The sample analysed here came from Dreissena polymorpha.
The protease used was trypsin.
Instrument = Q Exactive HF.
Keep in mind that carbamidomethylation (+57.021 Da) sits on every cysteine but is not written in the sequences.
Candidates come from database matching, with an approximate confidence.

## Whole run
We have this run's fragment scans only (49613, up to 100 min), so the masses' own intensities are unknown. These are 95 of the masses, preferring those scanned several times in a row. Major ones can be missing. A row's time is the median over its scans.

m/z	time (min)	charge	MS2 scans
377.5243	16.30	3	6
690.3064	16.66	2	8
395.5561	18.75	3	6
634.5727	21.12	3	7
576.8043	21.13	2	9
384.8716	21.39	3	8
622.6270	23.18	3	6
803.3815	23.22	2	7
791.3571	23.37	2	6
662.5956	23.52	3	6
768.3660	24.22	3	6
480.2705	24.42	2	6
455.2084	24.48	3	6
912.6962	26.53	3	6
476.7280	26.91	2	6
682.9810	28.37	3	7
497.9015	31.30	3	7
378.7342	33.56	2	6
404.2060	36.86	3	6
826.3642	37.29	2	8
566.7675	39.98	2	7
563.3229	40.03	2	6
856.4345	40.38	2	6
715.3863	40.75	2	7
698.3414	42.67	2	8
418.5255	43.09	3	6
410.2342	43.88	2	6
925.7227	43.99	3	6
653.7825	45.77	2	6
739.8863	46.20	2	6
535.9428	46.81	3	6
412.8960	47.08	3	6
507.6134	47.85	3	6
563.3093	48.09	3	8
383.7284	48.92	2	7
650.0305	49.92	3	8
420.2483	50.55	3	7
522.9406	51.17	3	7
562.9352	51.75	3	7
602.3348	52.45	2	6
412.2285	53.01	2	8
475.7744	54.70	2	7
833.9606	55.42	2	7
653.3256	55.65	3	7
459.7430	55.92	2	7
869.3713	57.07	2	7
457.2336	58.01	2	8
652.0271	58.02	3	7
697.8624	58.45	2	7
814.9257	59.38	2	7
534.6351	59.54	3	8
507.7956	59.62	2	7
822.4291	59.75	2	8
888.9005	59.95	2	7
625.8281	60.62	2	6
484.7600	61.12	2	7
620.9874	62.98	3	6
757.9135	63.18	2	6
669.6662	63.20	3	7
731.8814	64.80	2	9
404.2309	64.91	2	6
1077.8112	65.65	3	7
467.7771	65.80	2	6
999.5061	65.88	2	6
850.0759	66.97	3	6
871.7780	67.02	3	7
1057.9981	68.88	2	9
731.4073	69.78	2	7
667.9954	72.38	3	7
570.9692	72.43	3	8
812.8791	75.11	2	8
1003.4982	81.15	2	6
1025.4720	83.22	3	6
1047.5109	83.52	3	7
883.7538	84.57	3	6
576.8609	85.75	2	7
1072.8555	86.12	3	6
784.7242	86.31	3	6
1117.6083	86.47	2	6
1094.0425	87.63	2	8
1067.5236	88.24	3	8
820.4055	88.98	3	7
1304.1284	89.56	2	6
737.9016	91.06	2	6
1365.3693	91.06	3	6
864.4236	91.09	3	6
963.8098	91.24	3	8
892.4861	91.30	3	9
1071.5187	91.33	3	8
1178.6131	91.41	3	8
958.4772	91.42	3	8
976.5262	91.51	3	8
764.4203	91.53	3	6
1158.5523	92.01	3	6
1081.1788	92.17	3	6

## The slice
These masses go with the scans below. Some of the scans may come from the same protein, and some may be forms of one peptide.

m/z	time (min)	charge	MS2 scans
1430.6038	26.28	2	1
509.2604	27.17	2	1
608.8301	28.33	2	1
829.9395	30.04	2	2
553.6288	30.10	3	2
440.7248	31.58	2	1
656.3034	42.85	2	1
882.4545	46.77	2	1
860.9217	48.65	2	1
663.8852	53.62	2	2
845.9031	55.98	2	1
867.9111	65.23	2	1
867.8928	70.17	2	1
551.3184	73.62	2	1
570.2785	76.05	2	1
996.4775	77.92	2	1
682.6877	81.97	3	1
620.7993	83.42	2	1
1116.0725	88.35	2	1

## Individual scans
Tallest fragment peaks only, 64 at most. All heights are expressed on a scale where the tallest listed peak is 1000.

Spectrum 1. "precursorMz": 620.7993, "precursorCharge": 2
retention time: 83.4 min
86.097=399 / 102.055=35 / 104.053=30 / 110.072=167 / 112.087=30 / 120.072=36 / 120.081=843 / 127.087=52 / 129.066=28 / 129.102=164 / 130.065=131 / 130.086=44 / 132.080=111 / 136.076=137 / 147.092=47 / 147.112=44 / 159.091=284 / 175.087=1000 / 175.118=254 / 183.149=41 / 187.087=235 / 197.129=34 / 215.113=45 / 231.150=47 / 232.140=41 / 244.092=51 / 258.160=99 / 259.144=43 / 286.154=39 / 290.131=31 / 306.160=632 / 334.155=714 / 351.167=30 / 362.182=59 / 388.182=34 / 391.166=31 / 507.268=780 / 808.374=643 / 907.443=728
What each peak is: R-NH3 immonium = 112.087; F immonium = 120.081; GA internal = 129.066; W immonium = 159.091; y1 = 175.118; y2-NH3 = 215.113; y2 = 232.140; DGA internal = 244.092; WV-CO internal = 258.160; WV internal = 286.154; a2 = 306.160; b2 = 334.155; y3-NH3 = 362.182; y5 = 507.268; y7 = 808.374; y8 = 907.443
Peptide: FWVWDGAFGR
Chance of being right: 98%
Lower-ranked matches: none close

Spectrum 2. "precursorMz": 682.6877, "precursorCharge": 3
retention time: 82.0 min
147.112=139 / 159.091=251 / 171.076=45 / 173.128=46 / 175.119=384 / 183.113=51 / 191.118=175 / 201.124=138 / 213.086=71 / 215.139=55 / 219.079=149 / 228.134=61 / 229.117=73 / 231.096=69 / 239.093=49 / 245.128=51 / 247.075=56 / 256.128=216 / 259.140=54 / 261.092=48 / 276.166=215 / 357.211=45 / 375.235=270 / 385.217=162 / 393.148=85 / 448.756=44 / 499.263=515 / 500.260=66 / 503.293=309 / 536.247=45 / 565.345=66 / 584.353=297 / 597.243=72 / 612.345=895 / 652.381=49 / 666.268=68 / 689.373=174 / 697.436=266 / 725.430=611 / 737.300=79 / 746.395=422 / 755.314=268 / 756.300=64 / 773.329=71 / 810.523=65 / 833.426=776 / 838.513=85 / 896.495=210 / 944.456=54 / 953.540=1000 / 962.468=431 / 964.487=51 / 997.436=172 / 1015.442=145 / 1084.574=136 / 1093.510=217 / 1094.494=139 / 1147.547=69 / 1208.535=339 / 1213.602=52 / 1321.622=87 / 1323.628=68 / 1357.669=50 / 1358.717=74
What each peak is: W immonium = 159.091; VT-CO internal = 173.128; y1 = 175.119; VT-H2O internal = 183.113; VT internal = 201.124; DM-CO internal = 219.079; NI internal = 228.134; ID internal = 229.117; DM internal = 247.075; y2-NH3 = 259.140; ME internal = 261.092; y2 = 276.166; y3 = 375.235; b3 = 385.217; b4 = 499.263; y4 = 503.293; a5 = 584.353; b5 = 612.345; y5 = 689.373; a6 = 697.436; b6 = 725.430; y6 = 746.395; a7 = 810.523; y7 = 833.426; b7 = 838.513; y8-H2O = 944.456; b8 = 953.540; y8 = 962.468; b9 = 1084.574; y9 = 1093.510; y10 = 1208.535; y11 = 1321.622; b12 = 1357.669
Peptide: RIDNIILDMESGWQVTR
Chance of being right: 99%
Lower-ranked matches: none close

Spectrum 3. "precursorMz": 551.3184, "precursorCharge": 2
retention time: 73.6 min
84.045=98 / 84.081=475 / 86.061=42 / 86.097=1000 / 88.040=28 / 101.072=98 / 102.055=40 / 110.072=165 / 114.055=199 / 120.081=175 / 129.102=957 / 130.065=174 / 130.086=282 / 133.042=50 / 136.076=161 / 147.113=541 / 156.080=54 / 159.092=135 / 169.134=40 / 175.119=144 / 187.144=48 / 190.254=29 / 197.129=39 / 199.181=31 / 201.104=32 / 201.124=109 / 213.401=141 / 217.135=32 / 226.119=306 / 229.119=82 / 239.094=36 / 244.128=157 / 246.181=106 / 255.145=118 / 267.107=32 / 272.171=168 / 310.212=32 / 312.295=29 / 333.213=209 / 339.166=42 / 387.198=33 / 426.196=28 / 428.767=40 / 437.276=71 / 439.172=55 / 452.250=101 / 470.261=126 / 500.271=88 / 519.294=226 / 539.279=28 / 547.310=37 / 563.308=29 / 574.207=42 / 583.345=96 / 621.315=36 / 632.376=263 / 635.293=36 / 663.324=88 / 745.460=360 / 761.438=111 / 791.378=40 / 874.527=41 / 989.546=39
What each peak is: K-NH3 immonium = 84.081; a1 = 86.061; L/I immonium = 86.097; D immonium = 88.040; b1 = 114.055; y1-H2O = 129.102; y1-NH3 = 130.086; y1 = 147.113; W immonium = 159.092; DK internal = 244.128; y2 = 246.181; y3 = 333.213; b3-H2O = 339.166; y7-NH3²⁺ = 428.767; b4-H2O = 452.250; b4 = 470.261; y4 = 519.294; b5 = 583.345; y5 = 632.376; y6 = 745.460
Peptide: [Acetyl]-ADKLLWSVK
Chance of being right: 99%
Lower-ranked matches: none close

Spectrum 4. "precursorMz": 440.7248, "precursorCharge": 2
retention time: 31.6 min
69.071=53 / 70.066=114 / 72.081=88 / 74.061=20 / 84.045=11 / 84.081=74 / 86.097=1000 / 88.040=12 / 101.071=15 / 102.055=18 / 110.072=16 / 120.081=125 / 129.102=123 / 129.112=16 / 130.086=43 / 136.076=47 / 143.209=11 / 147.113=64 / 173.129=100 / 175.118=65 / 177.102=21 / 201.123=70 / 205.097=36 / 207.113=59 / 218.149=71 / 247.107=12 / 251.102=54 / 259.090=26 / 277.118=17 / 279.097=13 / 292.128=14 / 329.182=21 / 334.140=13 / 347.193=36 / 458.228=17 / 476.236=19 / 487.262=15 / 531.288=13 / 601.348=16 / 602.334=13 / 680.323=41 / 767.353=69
What each peak is: E-H2O immonium = 84.045; K-NH3 immonium = 84.081; L/I immonium = 86.097; Q immonium = 101.071; E immonium = 102.055; F immonium = 120.081; y1-H2O = 129.102; y1-NH3 = 130.086; y1 = 147.113; a2 = 173.129; b2 = 201.123; EF internal = 277.118; b3 = 329.182; b4 = 458.228; y5 = 680.323; y6 = 767.353
Peptide: LSQEFEK
Chance of being right: 90%
Lower-ranked matches: ISEEFQK, probability 5%

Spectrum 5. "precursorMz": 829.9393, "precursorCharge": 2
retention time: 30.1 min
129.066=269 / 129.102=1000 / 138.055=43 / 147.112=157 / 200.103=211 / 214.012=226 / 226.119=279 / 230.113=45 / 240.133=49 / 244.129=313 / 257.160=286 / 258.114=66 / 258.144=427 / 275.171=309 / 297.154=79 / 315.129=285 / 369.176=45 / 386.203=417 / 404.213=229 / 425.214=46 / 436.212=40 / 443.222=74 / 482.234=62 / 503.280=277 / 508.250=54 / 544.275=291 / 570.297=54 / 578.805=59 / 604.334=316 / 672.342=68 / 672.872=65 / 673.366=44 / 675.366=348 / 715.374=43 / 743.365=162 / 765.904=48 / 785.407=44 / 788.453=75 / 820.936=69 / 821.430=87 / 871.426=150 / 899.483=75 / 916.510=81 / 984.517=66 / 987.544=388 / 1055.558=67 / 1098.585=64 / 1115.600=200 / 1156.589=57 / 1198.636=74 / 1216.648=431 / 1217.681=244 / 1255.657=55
What each peak is: b2 = 129.066; y1-H2O = 129.102; y1 = 147.112; b3 = 200.103; TQ internal = 230.113; DK internal = 244.129; y2-H2O = 257.160; y2-NH3 = 258.144; y2 = 275.171; b4 = 315.129; y3-H2O = 386.203; y3 = 404.213; b5-H2O = 425.214; b9²⁺ = 436.212; b5 = 443.222; y4 = 503.280; b6 = 544.275; b12-NH3²⁺ = 570.297; b12²⁺ = 578.805; y5 = 604.334; b7 = 672.342; y12²⁺ = 672.872; y6 = 675.366; a8 = 715.374; b8 = 743.365; y14²⁺ = 765.904; y7 = 788.453; parent-H2O²⁺ = 820.936; parent-NH3²⁺ = 821.430; b9 = 871.426; y8-NH3 = 899.483; y8 = 916.510; b10 = 984.517; y9 = 987.544; b11 = 1055.558; y10-NH3 = 1098.585; y10 = 1115.600; b12 = 1156.589; y11-H2O = 1198.636; y11 = 1216.648; b13 = 1255.657
Peptide: GAADKTQAQIATVEQK
Chance of being right: 99%
Lower-ranked matches: none close

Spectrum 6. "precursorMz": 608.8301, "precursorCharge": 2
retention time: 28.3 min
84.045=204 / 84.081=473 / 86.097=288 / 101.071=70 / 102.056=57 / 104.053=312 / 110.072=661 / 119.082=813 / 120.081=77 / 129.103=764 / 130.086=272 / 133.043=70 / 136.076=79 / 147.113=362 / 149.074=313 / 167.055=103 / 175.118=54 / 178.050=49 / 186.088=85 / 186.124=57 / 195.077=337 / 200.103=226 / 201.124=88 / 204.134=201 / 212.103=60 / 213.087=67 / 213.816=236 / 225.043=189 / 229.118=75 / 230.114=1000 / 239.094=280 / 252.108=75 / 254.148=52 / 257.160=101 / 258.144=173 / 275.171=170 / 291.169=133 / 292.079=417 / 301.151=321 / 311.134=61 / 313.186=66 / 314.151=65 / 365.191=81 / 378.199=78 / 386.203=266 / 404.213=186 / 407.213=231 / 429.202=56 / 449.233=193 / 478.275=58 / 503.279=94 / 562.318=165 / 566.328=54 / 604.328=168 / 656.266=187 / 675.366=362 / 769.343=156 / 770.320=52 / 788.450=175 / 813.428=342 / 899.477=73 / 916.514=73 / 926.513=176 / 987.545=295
Compared with scan 5, this peptide measures about 442.22 Da lighter. The peaks in common include that scan's y2, y3, y4, y5, y6, y7, y8 and y9. Moved by the same mass: that scan's b8 to 301.151 (b3 here), b9 to 429.202 (b4 here).
What each peak is: E-H2O immonium = 84.045; K-NH3 immonium = 84.081; L/I immonium = 86.097; Q immonium = 101.071; E immonium = 102.056; y1-H2O = 129.103; y1-NH3 = 130.086; y1 = 147.113; b2-H2O = 212.103; b2-NH3 = 213.087; b2 = 230.114; y2-H2O = 257.160; y2-NH3 = 258.144; y2 = 275.171; b3 = 301.151; AQI internal = 313.186; y3-H2O = 386.203; y3 = 404.213; b4 = 429.202; y4 = 503.279; y5 = 604.328; y6 = 675.366; y7 = 788.450; y8-NH3 = 899.477; y8 = 916.514; y9 = 987.545
Peptide: TQAQIATVEQK
Chance of being right: 99%
Lower-ranked matches: none close

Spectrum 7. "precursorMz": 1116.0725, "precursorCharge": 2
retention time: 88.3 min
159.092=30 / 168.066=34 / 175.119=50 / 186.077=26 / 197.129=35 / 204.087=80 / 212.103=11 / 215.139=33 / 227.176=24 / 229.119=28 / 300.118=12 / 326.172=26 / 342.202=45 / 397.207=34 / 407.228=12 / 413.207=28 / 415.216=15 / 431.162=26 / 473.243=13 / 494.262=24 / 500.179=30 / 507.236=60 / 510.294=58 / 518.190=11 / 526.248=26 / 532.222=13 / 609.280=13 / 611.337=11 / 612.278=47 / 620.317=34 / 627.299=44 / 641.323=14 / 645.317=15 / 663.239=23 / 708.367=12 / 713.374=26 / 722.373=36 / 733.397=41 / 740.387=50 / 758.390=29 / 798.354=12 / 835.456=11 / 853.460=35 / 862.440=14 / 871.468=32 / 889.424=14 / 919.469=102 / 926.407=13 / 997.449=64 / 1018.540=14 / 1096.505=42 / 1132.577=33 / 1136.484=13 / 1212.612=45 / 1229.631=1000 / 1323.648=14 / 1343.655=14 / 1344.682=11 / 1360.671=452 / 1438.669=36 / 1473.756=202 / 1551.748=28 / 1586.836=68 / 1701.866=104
What each peak is: y1 = 175.119; b2-H2O = 197.129; PN internal = 212.103; b2 = 215.139; LL internal = 227.176; DL internal = 229.119; b3-H2O = 326.172; DLL internal = 342.202; b4-H2O = 413.207; SVDL internal = 415.216; DLLM internal = 473.243; y5 = 507.236; y6 = 620.317; b6-H2O = 627.299; y7 = 733.397; b7-H2O = 740.387; b7 = 758.390; b8-H2O = 853.460; y8 = 862.440; y9 = 919.469; y10 = 1018.540; y11 = 1132.577; y12-NH3 = 1212.612; y12 = 1229.631; y13-NH3 = 1343.655; y13 = 1360.671; y14 = 1473.756; y15 = 1586.836; y16 = 1701.866
Peptide: LTESVDLLMPNVGEIIGGSMR
Chance of being right: 99%
Lower-ranked matches: none close

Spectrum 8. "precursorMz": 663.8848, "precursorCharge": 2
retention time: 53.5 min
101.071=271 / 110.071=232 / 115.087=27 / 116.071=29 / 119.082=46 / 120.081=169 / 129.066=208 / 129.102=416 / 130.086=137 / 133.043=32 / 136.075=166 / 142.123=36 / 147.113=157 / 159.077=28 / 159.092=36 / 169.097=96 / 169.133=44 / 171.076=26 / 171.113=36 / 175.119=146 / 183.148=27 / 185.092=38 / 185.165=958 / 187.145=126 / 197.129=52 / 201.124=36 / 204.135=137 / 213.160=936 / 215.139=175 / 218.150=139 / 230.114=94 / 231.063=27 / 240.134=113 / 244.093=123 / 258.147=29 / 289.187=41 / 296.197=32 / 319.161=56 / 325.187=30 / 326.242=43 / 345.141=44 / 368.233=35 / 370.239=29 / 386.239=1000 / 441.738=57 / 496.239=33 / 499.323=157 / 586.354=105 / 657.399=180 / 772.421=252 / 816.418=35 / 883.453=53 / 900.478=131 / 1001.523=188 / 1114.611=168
What each peak is: Q immonium = 101.071; y1-H2O = 129.102; y1-NH3 = 130.086; y1 = 147.113; AS internal = 159.077; PA internal = 169.097; a2 = 185.165; LT-CO internal = 187.145; LT-H2O internal = 197.129; y2-NH3 = 201.124; b2 = 213.160; LT internal = 215.139; y2 = 218.150; TQ internal = 230.114; PAA internal = 240.134; QD internal = 244.093; y3 = 289.187; b3 = 326.242; TQD internal = 345.141; y4 = 386.239; y9-H2O²⁺ = 441.738; y5 = 499.323; y6 = 586.354; y7 = 657.399; y8 = 772.421; y9-NH3 = 883.453; y9 = 900.478; y10 = 1001.523; y11 = 1114.611
Peptide: IVLTQDASLPAAK
Chance of being right: 99%
Lower-ranked matches: none close

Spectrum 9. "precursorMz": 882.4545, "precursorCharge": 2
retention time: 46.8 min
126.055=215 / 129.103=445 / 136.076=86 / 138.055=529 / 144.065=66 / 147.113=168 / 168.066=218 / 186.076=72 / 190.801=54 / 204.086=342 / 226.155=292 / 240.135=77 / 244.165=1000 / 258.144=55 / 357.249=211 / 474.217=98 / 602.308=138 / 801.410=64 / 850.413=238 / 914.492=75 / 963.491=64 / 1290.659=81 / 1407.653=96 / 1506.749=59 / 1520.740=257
What each peak is: y1-H2O = 129.103; y1 = 147.113; y2-H2O = 226.155; b2-H2O = 240.135; y2 = 244.165; b2 = 258.144; y3 = 357.249; b4 = 474.217; b5 = 602.308; b7 = 801.410; y7 = 850.413; b8 = 914.492; y8 = 963.491; b12 = 1407.653; y13 = 1506.749; b13 = 1520.740
Peptide: KETDKQALGCFELPK
Chance of being right: 99%
Lower-ranked matches: none close

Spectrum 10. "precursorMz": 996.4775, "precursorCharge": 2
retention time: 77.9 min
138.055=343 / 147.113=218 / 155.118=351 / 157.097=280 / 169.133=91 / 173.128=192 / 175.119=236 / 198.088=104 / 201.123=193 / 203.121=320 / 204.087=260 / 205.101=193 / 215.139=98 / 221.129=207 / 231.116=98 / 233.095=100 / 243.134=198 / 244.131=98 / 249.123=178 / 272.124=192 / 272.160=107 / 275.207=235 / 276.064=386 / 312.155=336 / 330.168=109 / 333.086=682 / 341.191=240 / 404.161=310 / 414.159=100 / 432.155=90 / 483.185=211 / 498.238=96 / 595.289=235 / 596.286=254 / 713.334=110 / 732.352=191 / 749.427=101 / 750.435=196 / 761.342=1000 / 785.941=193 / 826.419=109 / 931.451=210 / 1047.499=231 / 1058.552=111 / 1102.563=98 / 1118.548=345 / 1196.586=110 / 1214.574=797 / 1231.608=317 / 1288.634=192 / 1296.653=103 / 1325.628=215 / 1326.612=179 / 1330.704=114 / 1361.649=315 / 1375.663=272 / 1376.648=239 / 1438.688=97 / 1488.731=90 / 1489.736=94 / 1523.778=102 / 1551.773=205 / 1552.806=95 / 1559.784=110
What each peak is: y1 = 147.113; b2-H2O = 198.088; b4-NH3 = 414.159; y7 = 761.342; y9 = 931.451; y11 = 1214.574; b11 = 1231.608; y12 = 1361.649
Peptide: QSSQSIFPWGLPSNDNSK
Chance of being right: 90%
Lower-ranked matches: none close

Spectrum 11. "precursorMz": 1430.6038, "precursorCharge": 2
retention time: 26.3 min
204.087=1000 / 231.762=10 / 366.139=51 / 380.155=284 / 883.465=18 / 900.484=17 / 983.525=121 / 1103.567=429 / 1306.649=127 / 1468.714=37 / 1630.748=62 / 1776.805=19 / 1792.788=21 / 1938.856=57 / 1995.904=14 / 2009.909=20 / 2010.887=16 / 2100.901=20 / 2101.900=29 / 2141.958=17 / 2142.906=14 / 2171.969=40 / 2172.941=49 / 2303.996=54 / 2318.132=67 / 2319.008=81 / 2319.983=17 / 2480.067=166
What each peak is: no assignments
Peptide: no peptide assigned

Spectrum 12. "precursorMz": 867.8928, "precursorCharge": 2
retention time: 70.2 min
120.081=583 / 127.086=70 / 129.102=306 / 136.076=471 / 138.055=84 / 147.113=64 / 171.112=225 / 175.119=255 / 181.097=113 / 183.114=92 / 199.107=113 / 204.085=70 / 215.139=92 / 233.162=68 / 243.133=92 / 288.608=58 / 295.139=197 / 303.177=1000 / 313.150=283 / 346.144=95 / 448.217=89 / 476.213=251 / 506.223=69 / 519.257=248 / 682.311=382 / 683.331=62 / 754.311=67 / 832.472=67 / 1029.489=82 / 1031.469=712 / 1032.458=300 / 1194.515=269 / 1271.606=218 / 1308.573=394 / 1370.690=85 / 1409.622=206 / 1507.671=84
What each peak is: Y immonium = 136.076; PT-CO internal = 171.112; y1 = 175.119; PT-H2O internal = 181.097; PT internal = 199.107; PTN-H2O internal = 295.139; y2 = 303.177; PTN internal = 313.150; PTNY internal = 476.213; y4 = 519.257; y5 = 682.311; y7 = 1031.469; y8 = 1194.515; y9 = 1308.573; y10 = 1409.622
Peptide: IDPTNYYWYTDQR
Chance of being right: 99%
Lower-ranked matches: none close

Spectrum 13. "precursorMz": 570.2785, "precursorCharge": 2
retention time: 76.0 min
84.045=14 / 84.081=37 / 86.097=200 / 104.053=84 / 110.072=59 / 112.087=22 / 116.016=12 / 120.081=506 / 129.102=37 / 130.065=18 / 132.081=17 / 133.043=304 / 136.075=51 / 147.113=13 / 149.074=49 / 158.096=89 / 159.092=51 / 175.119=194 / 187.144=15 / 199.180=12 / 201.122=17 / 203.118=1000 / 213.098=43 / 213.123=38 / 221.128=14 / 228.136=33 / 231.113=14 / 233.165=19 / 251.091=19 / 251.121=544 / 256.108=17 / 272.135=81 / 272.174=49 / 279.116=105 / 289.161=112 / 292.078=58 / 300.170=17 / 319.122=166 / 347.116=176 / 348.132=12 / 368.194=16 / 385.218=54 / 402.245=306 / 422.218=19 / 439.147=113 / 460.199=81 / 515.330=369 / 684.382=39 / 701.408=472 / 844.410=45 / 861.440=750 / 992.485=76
What each peak is: L/I immonium = 86.097; M immonium = 104.053; R-NH3 immonium = 112.087; F immonium = 120.081; C(cam) immonium = 133.043; W immonium = 159.092; y1 = 175.119; LN internal = 228.136; a2 = 251.121; y2-NH3 = 272.135; WI-CO internal = 272.174; b2 = 279.116; y2 = 289.161; MC internal = 292.078; WI internal = 300.170; CW-CO internal = 319.122; CW internal = 347.116; y3-NH3 = 385.218; y3 = 402.245; b3 = 439.147; CWI internal = 460.199; y4 = 515.330; y5-NH3 = 684.382; y5 = 701.408; y6-NH3 = 844.410; y6 = 861.440; y7 = 992.485
Peptide: FMCWILNR
Chance of being right: 99%
Lower-ranked matches: none close

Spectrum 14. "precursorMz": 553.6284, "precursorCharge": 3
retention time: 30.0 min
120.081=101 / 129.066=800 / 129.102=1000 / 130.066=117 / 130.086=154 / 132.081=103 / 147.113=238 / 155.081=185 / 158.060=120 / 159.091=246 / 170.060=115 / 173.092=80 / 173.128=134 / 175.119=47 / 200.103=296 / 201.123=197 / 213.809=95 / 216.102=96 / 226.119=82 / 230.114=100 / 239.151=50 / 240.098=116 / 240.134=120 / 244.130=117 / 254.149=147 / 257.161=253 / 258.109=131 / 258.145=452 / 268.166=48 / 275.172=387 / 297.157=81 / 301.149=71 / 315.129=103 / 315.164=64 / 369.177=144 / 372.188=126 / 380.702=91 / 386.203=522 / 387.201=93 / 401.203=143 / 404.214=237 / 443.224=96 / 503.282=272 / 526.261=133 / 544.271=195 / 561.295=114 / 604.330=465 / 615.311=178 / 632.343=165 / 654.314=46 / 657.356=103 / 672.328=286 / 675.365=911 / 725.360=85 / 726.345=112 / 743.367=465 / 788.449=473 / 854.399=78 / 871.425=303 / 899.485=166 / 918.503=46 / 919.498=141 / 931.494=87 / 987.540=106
The same neutral mass as scan 5, in a different charge state and at about the same time. Recurring here: scan 5's y1, y2, y3, y4, y5, y6, y7 and y9.
What each peak is: b2 = 129.066; y1-H2O = 129.102; y1-NH3 = 130.086; y1 = 147.113; AT-H2O internal = 155.081; AT internal = 173.092; TV-CO internal = 173.128; b3 = 200.103; TV internal = 201.123; TQ internal = 230.114; EQ-H2O internal = 240.098; DK internal = 244.130; y2-H2O = 257.161; EQ internal = 258.109; y2-NH3 = 258.145; y2 = 275.172; TQA internal = 301.149; b4 = 315.129; ADK internal = 315.164; b8²⁺ = 372.188; y3-H2O = 386.203; ATVE internal = 401.203; y3 = 404.214; b5 = 443.224; y4 = 503.282; b6-H2O = 526.261; b6 = 544.271; y5 = 604.330; b7-H2O = 654.314; y6-H2O = 657.356; b7 = 672.328; y6 = 675.365; b8-H2O = 725.360; b8-NH3 = 726.345; b8 = 743.367; y7 = 788.449; b9-NH3 = 854.399; b9 = 871.425; y8-NH3 = 899.485; y9 = 987.540
Peptide: GAADKTQAQIATVEQK
Chance of being right: 99%
Lower-ranked matches: none close

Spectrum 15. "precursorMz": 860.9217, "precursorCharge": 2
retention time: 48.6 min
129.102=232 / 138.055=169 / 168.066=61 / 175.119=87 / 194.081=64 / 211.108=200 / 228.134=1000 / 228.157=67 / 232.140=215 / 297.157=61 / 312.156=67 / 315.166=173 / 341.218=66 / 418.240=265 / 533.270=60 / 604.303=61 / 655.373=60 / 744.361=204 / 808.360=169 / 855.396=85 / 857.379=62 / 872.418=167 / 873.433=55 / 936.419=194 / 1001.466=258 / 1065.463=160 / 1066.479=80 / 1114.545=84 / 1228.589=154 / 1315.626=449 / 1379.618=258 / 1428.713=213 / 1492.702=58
What each peak is: y1 = 175.119; b2-NH3 = 211.108; b2 = 228.134; y2 = 232.140; b3 = 341.218; y4 = 418.240; y5 = 533.270; y6 = 604.303; y8-CH4SO = 744.361; y8 = 808.360; y9-CH4SO = 872.418; y9 = 936.419; y10-CH4SO = 1001.466; y10 = 1065.463; y11-CH4SO = 1114.545
Peptide: VQISDLEQGM[Oxidation]ADSVGR
Chance of being right: 90%
Lower-ranked matches: none close

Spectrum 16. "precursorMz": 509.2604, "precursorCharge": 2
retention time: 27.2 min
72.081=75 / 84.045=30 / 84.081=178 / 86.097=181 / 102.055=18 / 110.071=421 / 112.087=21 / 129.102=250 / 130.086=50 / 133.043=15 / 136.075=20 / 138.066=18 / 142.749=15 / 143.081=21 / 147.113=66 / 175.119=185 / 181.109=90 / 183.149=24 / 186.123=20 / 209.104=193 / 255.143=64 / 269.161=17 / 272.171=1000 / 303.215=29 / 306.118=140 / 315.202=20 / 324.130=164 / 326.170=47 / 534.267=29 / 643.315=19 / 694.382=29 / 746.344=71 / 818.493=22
What each peak is: L/I immonium = 86.097; H immonium = 110.071; R-NH3 immonium = 112.087; y1 = 175.119; a2 = 181.109; b2 = 209.104; y2-NH3 = 255.143; y2 = 272.171; b3-H2O = 306.118; b3 = 324.130; DPI internal = 326.170; b5 = 534.267; y6 = 694.382; b7 = 746.344
Peptide: HADPIPDPR
Chance of being right: 99%
Lower-ranked matches: none close

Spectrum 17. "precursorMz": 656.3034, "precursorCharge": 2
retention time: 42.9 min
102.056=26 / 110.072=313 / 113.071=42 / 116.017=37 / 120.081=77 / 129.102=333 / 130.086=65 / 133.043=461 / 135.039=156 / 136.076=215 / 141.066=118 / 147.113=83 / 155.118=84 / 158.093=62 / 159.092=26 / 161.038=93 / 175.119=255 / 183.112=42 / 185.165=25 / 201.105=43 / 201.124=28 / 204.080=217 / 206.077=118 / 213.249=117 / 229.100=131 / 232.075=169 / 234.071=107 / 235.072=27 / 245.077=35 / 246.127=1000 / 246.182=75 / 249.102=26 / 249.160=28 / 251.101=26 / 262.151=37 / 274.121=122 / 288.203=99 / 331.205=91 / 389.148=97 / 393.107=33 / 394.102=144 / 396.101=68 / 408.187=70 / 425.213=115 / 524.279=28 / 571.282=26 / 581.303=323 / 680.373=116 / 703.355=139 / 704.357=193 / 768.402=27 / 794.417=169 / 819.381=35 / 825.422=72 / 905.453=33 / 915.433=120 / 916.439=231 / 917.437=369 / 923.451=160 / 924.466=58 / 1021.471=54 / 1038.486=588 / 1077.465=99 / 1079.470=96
What each peak is: E immonium = 102.056; a1 = 133.043; Y immonium = 136.076; y1-NH3 = 158.093; y1 = 175.119; DE internal = 245.077; a2 = 246.127; YS internal = 251.101; y2 = 262.151; b2 = 274.121; b3 = 389.148; y3-NH3 = 408.187; y3 = 425.213; y4 = 524.279; y5 = 581.303; y6 = 680.373; y7 = 794.417; y8-H2O = 905.453; y8 = 923.451; y9-NH3 = 1021.471; y9 = 1038.486
Peptide: CIDENVGVYSR
Chance of being right: 99%
Lower-ranked matches: none close

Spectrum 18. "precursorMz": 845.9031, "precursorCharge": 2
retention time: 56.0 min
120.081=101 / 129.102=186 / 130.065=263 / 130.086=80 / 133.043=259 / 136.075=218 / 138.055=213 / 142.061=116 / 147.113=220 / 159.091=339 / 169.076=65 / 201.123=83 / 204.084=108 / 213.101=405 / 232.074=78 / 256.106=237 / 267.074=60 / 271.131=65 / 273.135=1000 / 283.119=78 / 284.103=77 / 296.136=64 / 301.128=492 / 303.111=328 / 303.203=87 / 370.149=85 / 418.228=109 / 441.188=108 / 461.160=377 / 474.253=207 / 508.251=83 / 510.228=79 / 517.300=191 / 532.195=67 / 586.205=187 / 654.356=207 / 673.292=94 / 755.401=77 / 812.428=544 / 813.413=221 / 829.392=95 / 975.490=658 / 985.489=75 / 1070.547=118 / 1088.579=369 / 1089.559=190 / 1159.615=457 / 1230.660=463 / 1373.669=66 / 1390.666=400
What each peak is: y1-H2O = 129.102; y1-NH3 = 130.086; C(cam) immonium = 133.043; Y immonium = 136.075; y1 = 147.113; W immonium = 159.091; CA internal = 232.074; a2 = 273.135; b2-H2O = 283.119; b2-NH3 = 284.103; GTH internal = 296.136; b2 = 301.128; CAA internal = 303.111; y3 = 303.203; y4 = 418.228; b3 = 461.160; y5 = 517.300; b4 = 532.195; b5-NH3 = 586.205; y6 = 654.356; y7 = 755.401; y8 = 812.428; y9 = 975.490; y10-H2O = 1070.547; y10 = 1088.579; y11 = 1159.615; y12 = 1230.660; y13-NH3 = 1373.669; y13 = 1390.666
Peptide: NWCAALYGTHVDGVK
Chance of being right: 99%
Lower-ranked matches: none close

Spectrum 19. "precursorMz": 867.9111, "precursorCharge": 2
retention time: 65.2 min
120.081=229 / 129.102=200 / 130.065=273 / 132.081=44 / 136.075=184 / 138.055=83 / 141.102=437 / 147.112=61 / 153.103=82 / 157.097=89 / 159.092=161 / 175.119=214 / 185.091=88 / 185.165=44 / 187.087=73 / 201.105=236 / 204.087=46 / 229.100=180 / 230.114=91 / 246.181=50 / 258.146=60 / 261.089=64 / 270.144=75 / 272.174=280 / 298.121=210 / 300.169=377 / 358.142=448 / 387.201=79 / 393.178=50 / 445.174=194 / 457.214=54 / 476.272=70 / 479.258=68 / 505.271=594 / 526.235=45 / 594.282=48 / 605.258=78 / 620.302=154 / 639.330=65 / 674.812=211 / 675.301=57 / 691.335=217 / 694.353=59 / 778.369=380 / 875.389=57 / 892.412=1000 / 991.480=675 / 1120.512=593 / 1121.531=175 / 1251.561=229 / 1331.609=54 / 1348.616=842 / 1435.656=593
What each peak is: SP-CO internal = 157.097; W immonium = 159.092; y1 = 175.119; SP internal = 185.091; PM-CO internal = 201.105; PM internal = 229.100; ME internal = 261.089; a2 = 272.174; b2 = 300.169; PME internal = 358.142; b3 = 387.201; SPME internal = 445.174; PMEV internal = 457.214; y5 = 505.271; y6 = 620.302; y13²⁺ = 674.812; y7 = 691.335; y8 = 778.369; y9-NH3 = 875.389; y9 = 892.412; y10 = 991.480; y11 = 1120.512; y12 = 1251.561; y13 = 1348.616; y14 = 1435.656
Peptide: LWSPMEVNSADAATSR
Chance of being right: 99%
Lower-ranked matches: none close

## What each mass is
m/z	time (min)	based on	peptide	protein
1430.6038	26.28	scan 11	unlabelled	-
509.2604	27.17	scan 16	HADPIPDPR	P-type Ca(2+) transporter (A0A9D4N6R8)
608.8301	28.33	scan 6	TQAQIATVEQK	C1q domain-containing protein (A0A9D4DLV8)
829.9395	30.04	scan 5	GAADKTQAQIATVEQK	C1q domain-containing protein (A0A9D4DLV8)
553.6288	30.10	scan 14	GAADKTQAQIATVEQK	C1q domain-containing protein (A0A9D4DLV8)
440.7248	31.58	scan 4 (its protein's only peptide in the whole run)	LSQEFEK	Uncharacterized protein (A0A9D4CCZ6) (rests on one peptide)
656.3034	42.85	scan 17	CIDENVGVYSR	ENPP1-3/EXOG-like endonuclease/phosphodiesterase domain-containing protein (A0A9D4HG39)
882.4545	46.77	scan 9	KETDKQALGCFELPK	Uncharacterized protein (A0A9D4R964)
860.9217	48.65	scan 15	VQISDLEQGM[Oxidation]ADSVGR	C1q domain-containing protein (A0A9D4DLV8)
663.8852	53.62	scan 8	IVLTQDASLPAAK	Asparagine--tRNA ligase, cytoplasmic (A0A9D4QSH3)
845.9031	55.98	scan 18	NWCAALYGTHVDGVK	Uncharacterized protein (A0A9D4R964)
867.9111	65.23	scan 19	LWSPMEVNSADAATSR	Beta-hexosaminidase (A0A9D4DDB0)
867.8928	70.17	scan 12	IDPTNYYWYTDQR	Asparagine--tRNA ligase, cytoplasmic (A0A9D4QSH3)
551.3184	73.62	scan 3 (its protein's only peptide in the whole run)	[Acetyl]-ADKLLWSVK	Myotrophin (A0A9D4RXL2) (rests on one peptide)
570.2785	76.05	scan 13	FMCWILNR	Asparagine--tRNA ligase, cytoplasmic (A0A9D4QSH3)
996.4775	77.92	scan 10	QSSQSIFPWGLPSNDNSK	ENPP1-3/EXOG-like endonuclease/phosphodiesterase domain-containing protein (A0A9D4HG39)
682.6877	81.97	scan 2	RIDNIILDMESGWQVTR	ENPP1-3/EXOG-like endonuclease/phosphodiesterase domain-containing protein (A0A9D4HG39)
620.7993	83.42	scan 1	FWVWDGAFGR	ENPP1-3/EXOG-like endonuclease/phosphodiesterase domain-containing protein (A0A9D4HG39)
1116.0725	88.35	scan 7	LTESVDLLMPNVGEIIGGSMR	Asparagine--tRNA ligase, cytoplasmic (A0A9D4QSH3)

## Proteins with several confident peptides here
- Scans 1, 2, 10 and 17: 4 peptides of ENPP1-3/EXOG-like endonuclease/phosphodiesterase domain-containing protein (DPMN_104842, A0A9D4HG39). These scans cover residues 415-425, 560-577, 1775-1784 and 1840-1856 of its 2234 residues.
- Scans 5, 6, 14 and 15: 3 peptides of C1q domain-containing protein (DPMN_185271, A0A9D4DLV8). These scans cover residues 24-39 and 52-67 of its 265 residues.
- Scans 7, 8, 12 and 13: 4 peptides of Asparagine--tRNA ligase, cytoplasmic (DPMN_115453, A0A9D4QSH3). These scans cover residues 110-122, 467-487, 503-515 and 532-539 of its 557 residues.
- Scans 9 and 18: 2 peptides of Uncharacterized protein (DPMN_101509, A0A9D4R964). These scans cover residues 115-144 of its 144 residues.